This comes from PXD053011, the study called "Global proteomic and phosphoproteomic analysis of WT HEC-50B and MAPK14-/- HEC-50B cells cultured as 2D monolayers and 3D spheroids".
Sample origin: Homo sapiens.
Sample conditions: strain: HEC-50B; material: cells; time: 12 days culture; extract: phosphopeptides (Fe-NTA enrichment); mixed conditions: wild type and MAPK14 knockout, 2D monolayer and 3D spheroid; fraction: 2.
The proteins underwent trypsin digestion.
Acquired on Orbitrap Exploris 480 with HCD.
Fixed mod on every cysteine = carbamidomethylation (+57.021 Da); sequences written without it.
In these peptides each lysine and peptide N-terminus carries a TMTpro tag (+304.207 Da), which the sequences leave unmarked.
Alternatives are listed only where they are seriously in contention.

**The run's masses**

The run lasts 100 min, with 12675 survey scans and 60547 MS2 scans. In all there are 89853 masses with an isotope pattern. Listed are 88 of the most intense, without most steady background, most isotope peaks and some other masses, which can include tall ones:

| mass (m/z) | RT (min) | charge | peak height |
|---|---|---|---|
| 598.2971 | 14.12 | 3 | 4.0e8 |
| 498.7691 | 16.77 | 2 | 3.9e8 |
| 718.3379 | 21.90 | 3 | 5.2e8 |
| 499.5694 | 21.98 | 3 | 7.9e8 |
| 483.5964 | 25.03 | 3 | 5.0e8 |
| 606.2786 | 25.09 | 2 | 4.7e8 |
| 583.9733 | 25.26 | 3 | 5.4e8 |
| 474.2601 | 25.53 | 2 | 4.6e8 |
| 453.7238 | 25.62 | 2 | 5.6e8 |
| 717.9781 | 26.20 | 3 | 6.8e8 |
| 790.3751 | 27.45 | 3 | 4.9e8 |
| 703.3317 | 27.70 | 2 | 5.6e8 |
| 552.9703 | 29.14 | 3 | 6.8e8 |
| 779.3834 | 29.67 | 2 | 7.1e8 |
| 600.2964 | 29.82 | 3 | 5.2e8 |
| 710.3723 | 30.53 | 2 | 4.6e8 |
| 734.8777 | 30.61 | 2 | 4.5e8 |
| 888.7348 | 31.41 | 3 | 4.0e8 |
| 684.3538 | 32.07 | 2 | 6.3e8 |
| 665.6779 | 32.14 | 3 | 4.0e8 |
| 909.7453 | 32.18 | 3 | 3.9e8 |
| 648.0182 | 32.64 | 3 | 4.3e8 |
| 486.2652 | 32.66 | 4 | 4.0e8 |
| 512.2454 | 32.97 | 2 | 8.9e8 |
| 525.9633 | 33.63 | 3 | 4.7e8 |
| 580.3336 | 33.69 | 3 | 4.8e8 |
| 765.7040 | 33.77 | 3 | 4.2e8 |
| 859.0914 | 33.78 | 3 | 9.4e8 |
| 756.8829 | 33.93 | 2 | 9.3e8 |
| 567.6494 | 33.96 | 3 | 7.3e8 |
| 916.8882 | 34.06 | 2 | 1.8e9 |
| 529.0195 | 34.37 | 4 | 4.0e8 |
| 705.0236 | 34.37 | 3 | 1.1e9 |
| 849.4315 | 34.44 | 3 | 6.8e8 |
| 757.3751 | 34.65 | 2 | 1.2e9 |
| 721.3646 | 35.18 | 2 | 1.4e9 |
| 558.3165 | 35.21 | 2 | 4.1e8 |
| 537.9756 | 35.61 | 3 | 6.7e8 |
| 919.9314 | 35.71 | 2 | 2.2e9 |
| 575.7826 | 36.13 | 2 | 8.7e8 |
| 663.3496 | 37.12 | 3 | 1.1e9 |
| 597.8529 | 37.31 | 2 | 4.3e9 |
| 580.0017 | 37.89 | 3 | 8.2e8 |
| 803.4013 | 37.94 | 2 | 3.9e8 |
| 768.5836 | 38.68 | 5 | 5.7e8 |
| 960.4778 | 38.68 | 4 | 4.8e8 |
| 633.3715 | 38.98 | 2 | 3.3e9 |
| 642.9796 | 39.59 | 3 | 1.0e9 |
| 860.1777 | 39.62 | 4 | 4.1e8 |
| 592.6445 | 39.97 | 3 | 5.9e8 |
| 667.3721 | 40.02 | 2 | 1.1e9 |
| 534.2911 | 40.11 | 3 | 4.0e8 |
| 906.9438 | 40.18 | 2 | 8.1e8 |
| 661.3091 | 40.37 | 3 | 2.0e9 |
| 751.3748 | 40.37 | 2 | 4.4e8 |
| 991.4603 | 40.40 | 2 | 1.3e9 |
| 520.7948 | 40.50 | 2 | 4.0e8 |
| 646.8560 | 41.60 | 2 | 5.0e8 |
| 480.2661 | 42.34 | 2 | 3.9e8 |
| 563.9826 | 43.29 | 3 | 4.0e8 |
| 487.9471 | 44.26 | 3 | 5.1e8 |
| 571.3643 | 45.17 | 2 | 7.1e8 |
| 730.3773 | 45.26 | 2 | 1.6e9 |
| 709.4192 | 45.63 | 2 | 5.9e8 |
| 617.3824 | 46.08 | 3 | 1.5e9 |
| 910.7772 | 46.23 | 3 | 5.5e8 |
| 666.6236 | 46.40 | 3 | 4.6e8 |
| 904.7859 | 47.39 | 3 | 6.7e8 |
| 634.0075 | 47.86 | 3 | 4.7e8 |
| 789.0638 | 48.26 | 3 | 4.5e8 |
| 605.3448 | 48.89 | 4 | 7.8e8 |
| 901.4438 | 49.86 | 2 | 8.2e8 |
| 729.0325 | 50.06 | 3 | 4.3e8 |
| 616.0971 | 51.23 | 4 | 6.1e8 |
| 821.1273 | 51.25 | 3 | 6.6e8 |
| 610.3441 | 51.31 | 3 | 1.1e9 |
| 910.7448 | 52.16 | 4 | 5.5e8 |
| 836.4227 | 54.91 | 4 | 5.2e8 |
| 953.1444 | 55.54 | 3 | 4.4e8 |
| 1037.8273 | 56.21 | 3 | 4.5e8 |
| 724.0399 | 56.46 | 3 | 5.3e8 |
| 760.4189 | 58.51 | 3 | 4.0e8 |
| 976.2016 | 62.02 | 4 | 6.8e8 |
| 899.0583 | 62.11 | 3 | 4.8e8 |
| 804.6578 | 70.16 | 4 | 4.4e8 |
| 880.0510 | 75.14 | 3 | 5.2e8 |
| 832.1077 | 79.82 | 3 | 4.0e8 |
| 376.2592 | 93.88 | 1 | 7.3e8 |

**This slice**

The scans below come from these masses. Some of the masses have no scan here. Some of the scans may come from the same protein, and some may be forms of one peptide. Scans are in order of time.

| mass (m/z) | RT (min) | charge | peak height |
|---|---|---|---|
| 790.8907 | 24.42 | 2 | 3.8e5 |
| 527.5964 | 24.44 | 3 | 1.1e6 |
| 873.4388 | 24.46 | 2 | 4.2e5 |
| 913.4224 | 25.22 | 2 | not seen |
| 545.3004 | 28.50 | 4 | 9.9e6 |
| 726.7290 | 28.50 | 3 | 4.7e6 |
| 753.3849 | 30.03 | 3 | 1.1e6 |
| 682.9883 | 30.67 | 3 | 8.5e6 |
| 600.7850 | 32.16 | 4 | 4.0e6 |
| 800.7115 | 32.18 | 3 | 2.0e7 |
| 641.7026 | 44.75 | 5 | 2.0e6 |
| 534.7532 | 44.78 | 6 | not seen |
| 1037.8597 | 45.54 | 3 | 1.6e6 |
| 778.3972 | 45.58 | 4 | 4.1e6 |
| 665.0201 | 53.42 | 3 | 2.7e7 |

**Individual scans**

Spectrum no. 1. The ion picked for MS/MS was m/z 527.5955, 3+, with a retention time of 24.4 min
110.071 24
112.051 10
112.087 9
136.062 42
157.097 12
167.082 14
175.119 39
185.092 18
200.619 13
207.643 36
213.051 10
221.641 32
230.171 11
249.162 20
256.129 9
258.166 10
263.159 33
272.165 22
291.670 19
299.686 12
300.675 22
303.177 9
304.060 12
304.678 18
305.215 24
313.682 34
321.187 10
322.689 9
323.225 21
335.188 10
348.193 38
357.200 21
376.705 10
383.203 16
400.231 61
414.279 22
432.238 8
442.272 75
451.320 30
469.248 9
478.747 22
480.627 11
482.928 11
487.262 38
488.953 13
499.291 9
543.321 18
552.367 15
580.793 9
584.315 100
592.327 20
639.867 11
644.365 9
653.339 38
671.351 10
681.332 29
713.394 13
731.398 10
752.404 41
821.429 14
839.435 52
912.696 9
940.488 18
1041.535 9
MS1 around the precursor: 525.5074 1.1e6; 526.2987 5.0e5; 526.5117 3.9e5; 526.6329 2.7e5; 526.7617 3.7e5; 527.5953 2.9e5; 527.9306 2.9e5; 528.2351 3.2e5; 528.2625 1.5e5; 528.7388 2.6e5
Fragment matches: 175.119 y1, 303.177 y3, 400.231 y4, 200.619 y4++, 487.262 y5, 584.315 y6, 442.272 b1, 221.641 b1++, 543.321 b2, 272.165 b2++, 644.365 b3, 322.689 b3++, 731.398 b4, 383.203 y4-NH3, 469.248 y5-H2O, 653.339 y7-H3PO4, 752.404 y8-H3PO4, 376.705 y8-H3PO4++, 839.435 y9-H3PO4, 940.488 y10-H3PO4, 1041.535 y11-H3PO4, 263.159 b2-H2O++, 313.682 b3-H2O++, 713.394 b4-H2O, 357.200 b4-H2O++, 414.279 a1, 157.097 int PS-CO, 167.082 int PS-H2O, 185.092 int PS, 256.129 int SPA, 110.071 Imm-H, 112.087 Imm-R-NH3, 305.215 whole tag
Match: HTTSVS[Phospho]PSPAGR 99%
From: Dedicator of cytokinesis protein 4 (DOCK4, Q8N1I0)

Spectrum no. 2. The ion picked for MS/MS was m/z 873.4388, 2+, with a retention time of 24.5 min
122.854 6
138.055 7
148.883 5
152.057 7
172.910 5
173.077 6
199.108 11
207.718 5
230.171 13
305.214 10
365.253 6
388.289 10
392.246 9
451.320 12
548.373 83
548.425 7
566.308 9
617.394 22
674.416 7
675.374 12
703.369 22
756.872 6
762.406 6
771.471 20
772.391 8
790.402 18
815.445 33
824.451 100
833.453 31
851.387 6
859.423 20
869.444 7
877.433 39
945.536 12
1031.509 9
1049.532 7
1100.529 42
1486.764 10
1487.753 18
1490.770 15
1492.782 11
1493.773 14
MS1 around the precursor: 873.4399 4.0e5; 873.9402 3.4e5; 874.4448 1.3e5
Fragment matches: 451.320 y1, 548.373 y2, 772.391 y4, 869.444 y5, 392.246 b1, 566.308 b3, 703.369 b4, 790.402 b5, 877.433 b6, 1031.509 b8, 617.394 y3-H3PO4, 674.416 y4-H3PO4, 771.471 y5-H3PO4, 945.536 y7-H3PO4, 859.423 b6-H2O, 1100.529 b9-H3PO4, 675.374 a4, 762.406 a5, 824.451 precursor-H3PO4++, 305.214 whole tag
Match: SSSHSSPGS[Phospho]PK 99%
From: Zinc finger CCHC domain-containing protein 8 (ZCCHC8, Q6NZY4)

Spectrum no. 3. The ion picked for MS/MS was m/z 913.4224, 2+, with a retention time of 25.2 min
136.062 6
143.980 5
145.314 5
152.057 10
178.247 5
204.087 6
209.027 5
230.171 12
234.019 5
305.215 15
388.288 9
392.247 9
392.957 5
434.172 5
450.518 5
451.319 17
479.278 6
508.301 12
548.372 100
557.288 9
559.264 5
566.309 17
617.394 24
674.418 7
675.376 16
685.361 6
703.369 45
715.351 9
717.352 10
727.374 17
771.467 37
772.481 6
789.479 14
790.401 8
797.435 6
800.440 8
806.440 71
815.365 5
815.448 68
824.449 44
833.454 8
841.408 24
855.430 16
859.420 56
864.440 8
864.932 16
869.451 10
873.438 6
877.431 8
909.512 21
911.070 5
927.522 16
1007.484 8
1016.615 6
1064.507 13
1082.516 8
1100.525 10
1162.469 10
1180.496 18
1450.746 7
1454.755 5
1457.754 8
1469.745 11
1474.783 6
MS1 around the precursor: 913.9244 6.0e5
Compared with scan 2, the neutral mass is about 79.97 Da heavier. Shared peaks include scan 2's b1, b3, b4, b5, y1, y2 and y5.
Fragment matches: 451.319 y1, 548.372 y2, 869.451 y5, 392.247 b1, 479.278 b2, 566.309 b3, 703.369 b4, 790.401 b5, 617.394 y3-H3PO4, 674.418 y4-H3PO4, 771.467 y5-H3PO4, 685.361 b4-H2O, 859.420 b6-H3PO4, 1180.496 b9-H3PO4, 675.376 a4, 864.440 precursor-H3PO4++, 305.215 whole tag
Match: SSSHSS[Phospho]PGS[Phospho]PK 99%
From: Zinc finger CCHC domain-containing protein 8 (ZCCHC8, Q6NZY4)

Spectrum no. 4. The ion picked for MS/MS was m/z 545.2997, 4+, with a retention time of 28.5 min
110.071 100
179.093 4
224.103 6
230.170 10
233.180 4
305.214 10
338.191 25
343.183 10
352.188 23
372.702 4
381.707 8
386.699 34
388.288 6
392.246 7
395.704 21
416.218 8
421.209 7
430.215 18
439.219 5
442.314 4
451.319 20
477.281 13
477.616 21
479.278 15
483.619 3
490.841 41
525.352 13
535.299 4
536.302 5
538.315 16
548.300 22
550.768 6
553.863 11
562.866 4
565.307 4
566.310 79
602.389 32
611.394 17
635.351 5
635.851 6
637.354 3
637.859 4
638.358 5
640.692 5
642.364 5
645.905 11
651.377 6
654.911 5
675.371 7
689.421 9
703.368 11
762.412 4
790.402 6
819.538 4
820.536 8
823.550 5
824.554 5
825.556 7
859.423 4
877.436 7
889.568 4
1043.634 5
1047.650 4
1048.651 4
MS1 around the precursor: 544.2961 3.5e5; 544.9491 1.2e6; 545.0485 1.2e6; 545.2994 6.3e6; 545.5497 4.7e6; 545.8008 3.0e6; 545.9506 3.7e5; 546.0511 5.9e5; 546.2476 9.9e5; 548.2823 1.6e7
Relative to scan 3, this peptide measures about 352.34 Da heavier. Shared peaks include scan 3's b1, b2, b3, b4, b5 and y1.
Fragment matches: 451.319 y1, 442.314 y2++, 490.841 y3++, 651.377 y6++, 392.246 b1, 479.278 b2, 566.310 b3, 703.368 b4, 352.188 b4++, 790.402 b5, 395.704 b5++, 877.436 b6, 439.219 b6++, 525.352 y4-H3PO4++, 553.863 y5-H3PO4++, 602.389 y6-H3PO4++, 645.905 y7-H3PO4++, 689.421 y8-H3PO4++, 548.300 b3-H2O, 343.183 b4-H2O++, 386.699 b5-H2O++, 859.423 b6-H2O, 430.215 b6-H2O++, 550.768 b9-H3PO4++, 538.315 a3, 675.371 a4, 762.412 a5, 110.071 Imm-H, 305.214 whole tag
Match: SSSHSSPGS[Phospho]PKK 99%
From: Zinc finger CCHC domain-containing protein 8 (ZCCHC8, Q6NZY4)

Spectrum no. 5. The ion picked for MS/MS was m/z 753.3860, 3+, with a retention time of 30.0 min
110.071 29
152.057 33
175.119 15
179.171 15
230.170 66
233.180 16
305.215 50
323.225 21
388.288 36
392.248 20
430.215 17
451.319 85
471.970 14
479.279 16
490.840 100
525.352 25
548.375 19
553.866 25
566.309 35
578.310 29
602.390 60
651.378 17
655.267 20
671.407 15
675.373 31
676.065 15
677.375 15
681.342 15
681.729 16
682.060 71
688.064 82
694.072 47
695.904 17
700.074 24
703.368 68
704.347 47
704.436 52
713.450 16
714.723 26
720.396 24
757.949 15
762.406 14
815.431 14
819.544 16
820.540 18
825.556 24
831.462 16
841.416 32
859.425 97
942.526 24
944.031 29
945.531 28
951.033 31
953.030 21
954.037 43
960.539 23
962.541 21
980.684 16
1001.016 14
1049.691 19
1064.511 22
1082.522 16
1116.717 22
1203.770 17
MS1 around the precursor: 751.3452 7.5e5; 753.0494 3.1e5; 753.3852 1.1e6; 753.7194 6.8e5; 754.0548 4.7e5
Compared with scan 4, the neutral mass is about 79.97 Da heavier. Shared peaks include scan 4's b1, b2, b3, b4, y1, y3++ and y6++.
Fragment matches: 451.319 y1, 980.684 y3, 490.840 y3++, 651.378 y6++, 392.248 b1, 479.279 b2, 566.309 b3, 703.368 b4, 1049.691 y4-H3PO4, 525.352 y4-H3PO4++, 553.866 y5-H3PO4++, 1203.770 y6-H3PO4, 602.390 y6-H3PO4++, 859.425 b6-H3PO4, 430.215 b6-H3PO4++, 675.373 a4, 110.071 Imm-H, 305.215 whole tag
Match: SSSHSS[Phospho]PGS[Phospho]PKK 80%; or SSSHS[Phospho]SPGS[Phospho]PKK 15%
From: Zinc finger CCHC domain-containing protein 8 (ZCCHC8, Q6NZY4)

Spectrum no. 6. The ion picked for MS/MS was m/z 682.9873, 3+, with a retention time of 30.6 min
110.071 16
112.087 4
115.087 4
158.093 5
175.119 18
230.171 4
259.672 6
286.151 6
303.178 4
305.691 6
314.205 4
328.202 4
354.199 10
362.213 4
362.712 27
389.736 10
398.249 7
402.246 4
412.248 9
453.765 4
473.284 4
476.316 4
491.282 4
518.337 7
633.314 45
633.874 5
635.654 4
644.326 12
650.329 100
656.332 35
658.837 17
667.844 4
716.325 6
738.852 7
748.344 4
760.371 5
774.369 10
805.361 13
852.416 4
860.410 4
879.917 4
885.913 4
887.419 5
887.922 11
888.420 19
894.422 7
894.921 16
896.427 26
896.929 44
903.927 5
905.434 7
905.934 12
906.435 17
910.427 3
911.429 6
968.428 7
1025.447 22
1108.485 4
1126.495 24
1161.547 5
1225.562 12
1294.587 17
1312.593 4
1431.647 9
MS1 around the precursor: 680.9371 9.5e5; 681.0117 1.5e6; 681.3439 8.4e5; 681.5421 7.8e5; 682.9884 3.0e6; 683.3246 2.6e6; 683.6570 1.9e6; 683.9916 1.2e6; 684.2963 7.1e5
Fragment matches: 175.119 y1, 303.178 y3, 402.246 y4, 473.284 y5, 633.314 y6, 748.344 y7, 805.361 y8, 968.428 y9, 1025.447 y10, 1126.495 y11, 1225.562 y12, 518.337 b2, 259.672 b2++, 328.202 b3++, 158.093 y1-NH3, 286.151 y3-NH3, 1108.485 y11-H2O, 1294.587 y13-H3PO4, 1431.647 y14-H3PO4, 716.325 y14-H3PO4++, 362.712 b4-H3PO4++, 412.248 b5-H3PO4++, 491.282 b7-H3PO4++, 658.837 b10-H3PO4++, 738.852 b11-H3PO4++, 774.369 b12-H3PO4++, 852.416 b14-H3PO4++, 650.329 precursor-H3PO4+++, 110.071 Imm-H, 112.087 Imm-R-NH3
Match: GRHS[Phospho]VTGYGDCAVGAR 99%
From: LIM domain-containing protein ajuba (AJUBA, Q96IF1)

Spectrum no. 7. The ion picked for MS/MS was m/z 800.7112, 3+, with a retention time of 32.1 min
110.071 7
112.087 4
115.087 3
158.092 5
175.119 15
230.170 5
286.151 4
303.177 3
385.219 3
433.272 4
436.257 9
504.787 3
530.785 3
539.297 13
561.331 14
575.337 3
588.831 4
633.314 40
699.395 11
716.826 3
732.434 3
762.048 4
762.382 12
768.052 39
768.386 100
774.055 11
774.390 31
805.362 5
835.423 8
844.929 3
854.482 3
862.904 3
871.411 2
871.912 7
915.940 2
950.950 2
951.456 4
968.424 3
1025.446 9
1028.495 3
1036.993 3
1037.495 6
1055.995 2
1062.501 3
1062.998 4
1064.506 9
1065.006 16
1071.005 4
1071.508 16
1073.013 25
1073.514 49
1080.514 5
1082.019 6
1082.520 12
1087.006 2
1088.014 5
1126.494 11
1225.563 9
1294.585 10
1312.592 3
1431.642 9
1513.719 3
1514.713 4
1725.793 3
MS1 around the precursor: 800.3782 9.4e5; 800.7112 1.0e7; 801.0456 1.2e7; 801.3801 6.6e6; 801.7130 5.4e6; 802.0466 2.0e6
Compared with scan 6, this peptide measures about 353.17 Da heavier. Shared peaks include scan 6's y1, y3, y6, y8, y9, y10, y11 and y12. Moved by the same mass, divided by the ion's charge: that scan's b2++ to 436.257 (b6++ here), b3++ to 504.787 (b7++ here).
Fragment matches: 175.119 y1, 303.177 y3, 633.314 y6, 805.362 y8, 968.424 y9, 1025.446 y10, 1126.494 y11, 1225.563 y12, 433.272 b2, 561.331 b3, 436.257 b6++, 504.787 b7++, 158.092 y1-NH3, 286.151 y3-NH3, 385.219 y4-NH3, 1294.585 y13-H3PO4, 1431.642 y14-H3PO4, 871.411 y17-H3PO4++, 854.482 b6-NH3, 539.297 b8-H3PO4++, 588.831 b9-H3PO4++, 835.423 b14-H3PO4++, 950.950 b16-H3PO4++, 768.052 precursor-H3PO4+++, 110.071 Imm-H, 112.087 Imm-R-NH3, 768.386 precursor-H3PO4+++ M+1, 951.456 b16-H3PO4++ M+1
Match: GAQPGRHS[Phospho]VTGYGDCAVGAR 99%
From: LIM domain-containing protein ajuba (AJUBA, Q96IF1)

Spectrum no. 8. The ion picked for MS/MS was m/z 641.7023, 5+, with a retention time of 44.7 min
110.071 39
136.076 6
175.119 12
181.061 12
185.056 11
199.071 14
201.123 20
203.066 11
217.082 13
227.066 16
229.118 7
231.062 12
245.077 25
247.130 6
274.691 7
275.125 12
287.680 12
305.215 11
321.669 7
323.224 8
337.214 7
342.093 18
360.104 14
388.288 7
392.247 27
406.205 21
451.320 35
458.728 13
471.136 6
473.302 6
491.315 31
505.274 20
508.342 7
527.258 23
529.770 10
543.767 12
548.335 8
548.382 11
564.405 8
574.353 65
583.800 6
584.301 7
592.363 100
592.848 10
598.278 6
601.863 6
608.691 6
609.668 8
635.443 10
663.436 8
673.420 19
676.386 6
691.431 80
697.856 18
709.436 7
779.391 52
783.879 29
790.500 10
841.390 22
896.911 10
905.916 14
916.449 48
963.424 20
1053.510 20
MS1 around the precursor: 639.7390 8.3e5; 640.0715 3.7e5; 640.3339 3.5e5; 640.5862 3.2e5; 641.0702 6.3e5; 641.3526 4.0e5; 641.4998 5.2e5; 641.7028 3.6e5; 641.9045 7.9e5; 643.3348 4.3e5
Fragment matches: 175.119 y1, 406.205 y4, 505.274 y5, 321.669 y6++, 779.391 y7, 916.449 y8, 458.728 y8++, 1053.510 y9, 527.258 y9++, 583.800 y10++, 697.856 y12++, 783.879 y14++, 841.390 y15++, 905.916 y16++, 963.424 y17++, 392.247 b1, 491.315 b2, 592.363 b3, 691.431 b4, 790.500 b5, 896.911 y16-H2O++, 473.302 b2-H2O, 574.353 b3-H2O, 673.420 b4-H2O, 663.436 a4, 201.123 int VT, 203.066 int DD-CO, 217.082 int ED-CO, 227.066 int ED-H2O, 229.118 int VE, 231.062 int DD, 245.077 int ED, 247.130 int HH-CO, 275.125 int HH, 342.093 int EDD-H2O, 360.104 int EDD, 110.071 Imm-H, 305.215 whole tag, 584.301 y10++ M+1
Match: SVTVVEDDEDEDGDDLLHHHHVSGSR as its M+1 isotope 99%
From: a variant or close relative of Prelamin-A/C (LMNA, P02545)

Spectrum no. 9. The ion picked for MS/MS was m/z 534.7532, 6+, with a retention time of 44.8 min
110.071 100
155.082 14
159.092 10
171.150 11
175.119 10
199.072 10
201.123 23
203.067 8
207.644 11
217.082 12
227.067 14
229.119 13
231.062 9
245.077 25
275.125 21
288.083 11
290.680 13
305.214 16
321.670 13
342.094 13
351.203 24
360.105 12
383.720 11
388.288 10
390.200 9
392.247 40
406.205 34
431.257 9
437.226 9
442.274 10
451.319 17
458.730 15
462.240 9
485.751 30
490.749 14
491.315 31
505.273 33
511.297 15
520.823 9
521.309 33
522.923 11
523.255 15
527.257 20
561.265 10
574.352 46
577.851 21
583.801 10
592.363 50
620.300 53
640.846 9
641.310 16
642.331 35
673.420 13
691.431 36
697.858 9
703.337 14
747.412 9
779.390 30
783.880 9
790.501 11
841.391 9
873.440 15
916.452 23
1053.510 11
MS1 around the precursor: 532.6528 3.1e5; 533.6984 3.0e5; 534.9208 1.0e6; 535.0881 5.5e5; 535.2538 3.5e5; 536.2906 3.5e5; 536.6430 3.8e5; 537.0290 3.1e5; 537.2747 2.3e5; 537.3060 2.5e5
Fragment matches: 175.119 y1, 406.205 y4, 505.273 y5, 642.331 y6, 321.670 y6++, 779.390 y7, 390.200 y7++, 916.452 y8, 458.730 y8++, 1053.510 y9, 527.257 y9++, 583.801 y10++, 697.858 y12++, 783.880 y14++, 522.923 y14+++, 841.391 y15++, 561.265 y15+++, 392.247 b1, 491.315 b2, 592.363 b3, 691.431 b4, 790.501 b5, 574.352 b3-H2O, 673.420 b4-H2O, 201.123 int VT, 203.067 int DD-CO, 217.082 int ED-CO, 227.067 int ED-H2O, 229.119 int VE, 231.062 int DD, 245.077 int ED, 275.125 int HH, 288.083 int DGD, 342.094 int EDD-H2O, 360.105 int EDD, 110.071 Imm-H, 305.214 whole tag, 523.255 y14+++ M+1
Match: SVTVVEDDEDEDGDDLLHHHHVSGSR 99%
From: a variant or close relative of Prelamin-A/C (LMNA, P02545)

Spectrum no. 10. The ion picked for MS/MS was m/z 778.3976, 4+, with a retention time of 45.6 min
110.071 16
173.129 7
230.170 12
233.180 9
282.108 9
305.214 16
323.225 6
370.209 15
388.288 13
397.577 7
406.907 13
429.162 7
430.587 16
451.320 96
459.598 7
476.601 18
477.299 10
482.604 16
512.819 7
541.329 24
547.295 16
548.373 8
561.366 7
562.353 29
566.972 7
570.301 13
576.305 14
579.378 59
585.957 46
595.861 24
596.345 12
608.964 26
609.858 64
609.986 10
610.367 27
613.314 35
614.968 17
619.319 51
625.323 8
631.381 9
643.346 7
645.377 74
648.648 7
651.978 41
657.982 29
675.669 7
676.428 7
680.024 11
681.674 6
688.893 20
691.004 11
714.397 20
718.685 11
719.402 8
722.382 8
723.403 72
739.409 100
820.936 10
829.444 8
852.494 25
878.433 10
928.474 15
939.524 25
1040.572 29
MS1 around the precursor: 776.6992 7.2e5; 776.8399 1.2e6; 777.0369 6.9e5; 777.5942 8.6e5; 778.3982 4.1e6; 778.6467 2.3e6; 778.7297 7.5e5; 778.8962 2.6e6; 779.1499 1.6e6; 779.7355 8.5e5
Fragment matches: 451.320 y1, 579.378 y2, 739.409 y3, 370.209 y3++, 852.494 y4, 939.524 y5, 1040.572 y6, 477.299 b3++, 512.819 b4++, 541.329 b5++, 609.858 b6++, 406.907 b6+++, 645.377 b7++, 430.587 b7+++, 688.893 b8++, 459.598 b8+++, 878.433 b11++, 585.957 b11+++, 614.968 b12+++, 657.982 b13+++, 691.004 b14+++, 561.366 y2-H2O, 562.353 y2-NH3, 722.382 y3-NH3, 723.403 b9-H3PO4++, 829.444 b11-H3PO4++, 429.162 int PDSE, 110.071 Imm-H, 305.214 whole tag
Match: KSEAGHASS[Phospho]PDSEVTSLCQK 98%
From: Zinc finger CCHC domain-containing protein 8 (ZCCHC8, Q6NZY4)

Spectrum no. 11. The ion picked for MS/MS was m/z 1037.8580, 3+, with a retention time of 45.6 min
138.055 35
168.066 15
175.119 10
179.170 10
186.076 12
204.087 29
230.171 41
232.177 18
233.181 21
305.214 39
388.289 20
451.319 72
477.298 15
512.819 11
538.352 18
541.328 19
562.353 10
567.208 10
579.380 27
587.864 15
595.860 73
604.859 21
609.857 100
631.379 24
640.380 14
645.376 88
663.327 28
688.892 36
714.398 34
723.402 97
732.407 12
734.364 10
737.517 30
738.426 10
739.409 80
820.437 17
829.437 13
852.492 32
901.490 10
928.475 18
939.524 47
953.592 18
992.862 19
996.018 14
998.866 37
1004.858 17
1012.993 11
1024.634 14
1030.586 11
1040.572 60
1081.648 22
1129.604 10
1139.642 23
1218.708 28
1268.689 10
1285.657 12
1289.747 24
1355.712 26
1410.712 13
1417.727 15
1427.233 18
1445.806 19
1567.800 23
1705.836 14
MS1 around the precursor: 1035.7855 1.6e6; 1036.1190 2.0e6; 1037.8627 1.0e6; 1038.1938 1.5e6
Fragment matches: 451.319 y1, 579.380 y2, 739.409 y3, 852.492 y4, 939.524 y5, 1040.572 y6, 1139.642 y7, 1268.689 y8, 1355.712 y9, 1567.800 y11, 737.517 b1, 953.592 b3, 477.298 b3++, 1024.634 b4, 512.819 b4++, 1081.648 b5, 541.328 b5++, 1218.708 b6, 609.857 b6++, 1289.747 b7, 645.376 b7++, 688.892 b8++, 562.353 y2-NH3, 1445.806 b9-H3PO4, 723.402 b9-H3PO4++, 829.437 b11-H3PO4++, 1004.858 precursor-H3PO4+++, 305.214 whole tag
Match: KSEAGHASS[Phospho]PDSEVTSLCQK as its M+1 isotope 99%
From: Zinc finger CCHC domain-containing protein 8 (ZCCHC8, Q6NZY4)

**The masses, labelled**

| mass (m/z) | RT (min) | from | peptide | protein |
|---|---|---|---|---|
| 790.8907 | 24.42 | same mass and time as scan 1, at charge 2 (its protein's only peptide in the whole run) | HTTSVS[Phospho]PSPAGR | DOCK4 (rests on one peptide) |
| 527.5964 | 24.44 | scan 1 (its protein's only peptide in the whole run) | HTTSVS[Phospho]PSPAGR | DOCK4 (rests on one peptide) |
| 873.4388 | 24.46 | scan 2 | SSSHSSPGS[Phospho]PK | ZCCHC8 |
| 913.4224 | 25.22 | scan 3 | SSSHSS[Phospho]PGS[Phospho]PK | ZCCHC8 |
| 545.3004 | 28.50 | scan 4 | SSSHSSPGS[Phospho]PKK | ZCCHC8 |
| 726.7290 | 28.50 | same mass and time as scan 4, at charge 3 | SSSHSSPGS[Phospho]PKK | ZCCHC8 |
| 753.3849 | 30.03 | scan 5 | SSSHSS[Phospho]PGS[Phospho]PKK (site uncertain) | ZCCHC8 |
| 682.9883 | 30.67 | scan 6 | GRHS[Phospho]VTGYGDCAVGAR | AJUBA |
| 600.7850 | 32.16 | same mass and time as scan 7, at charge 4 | GAQPGRHS[Phospho]VTGYGDCAVGAR | AJUBA |
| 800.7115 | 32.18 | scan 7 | GAQPGRHS[Phospho]VTGYGDCAVGAR | AJUBA |
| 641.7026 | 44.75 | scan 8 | SVTVVEDDEDEDGDDLLHHHHVSGSR as its M+1 isotope | a variant or close relative of LMNA |
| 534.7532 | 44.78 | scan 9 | SVTVVEDDEDEDGDDLLHHHHVSGSR | a variant or close relative of LMNA |
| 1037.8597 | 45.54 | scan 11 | KSEAGHASS[Phospho]PDSEVTSLCQK as its M+1 isotope | ZCCHC8 |
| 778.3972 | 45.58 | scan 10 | KSEAGHASS[Phospho]PDSEVTSLCQK | ZCCHC8 |
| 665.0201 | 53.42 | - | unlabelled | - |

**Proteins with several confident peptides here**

- Scans 2, 3, 4, 5, 10 and 11: 3 peptides of Zinc finger CCHC domain-containing protein 8 (ZCCHC8, Q6NZY4). These scans cover residues 419-430 and 590-609 of its 707 residues.
- Scans 6 and 7: 2 peptides of LIM domain-containing protein ajuba (AJUBA, Q96IF1). These scans cover residues 256-275 of its 538 residues.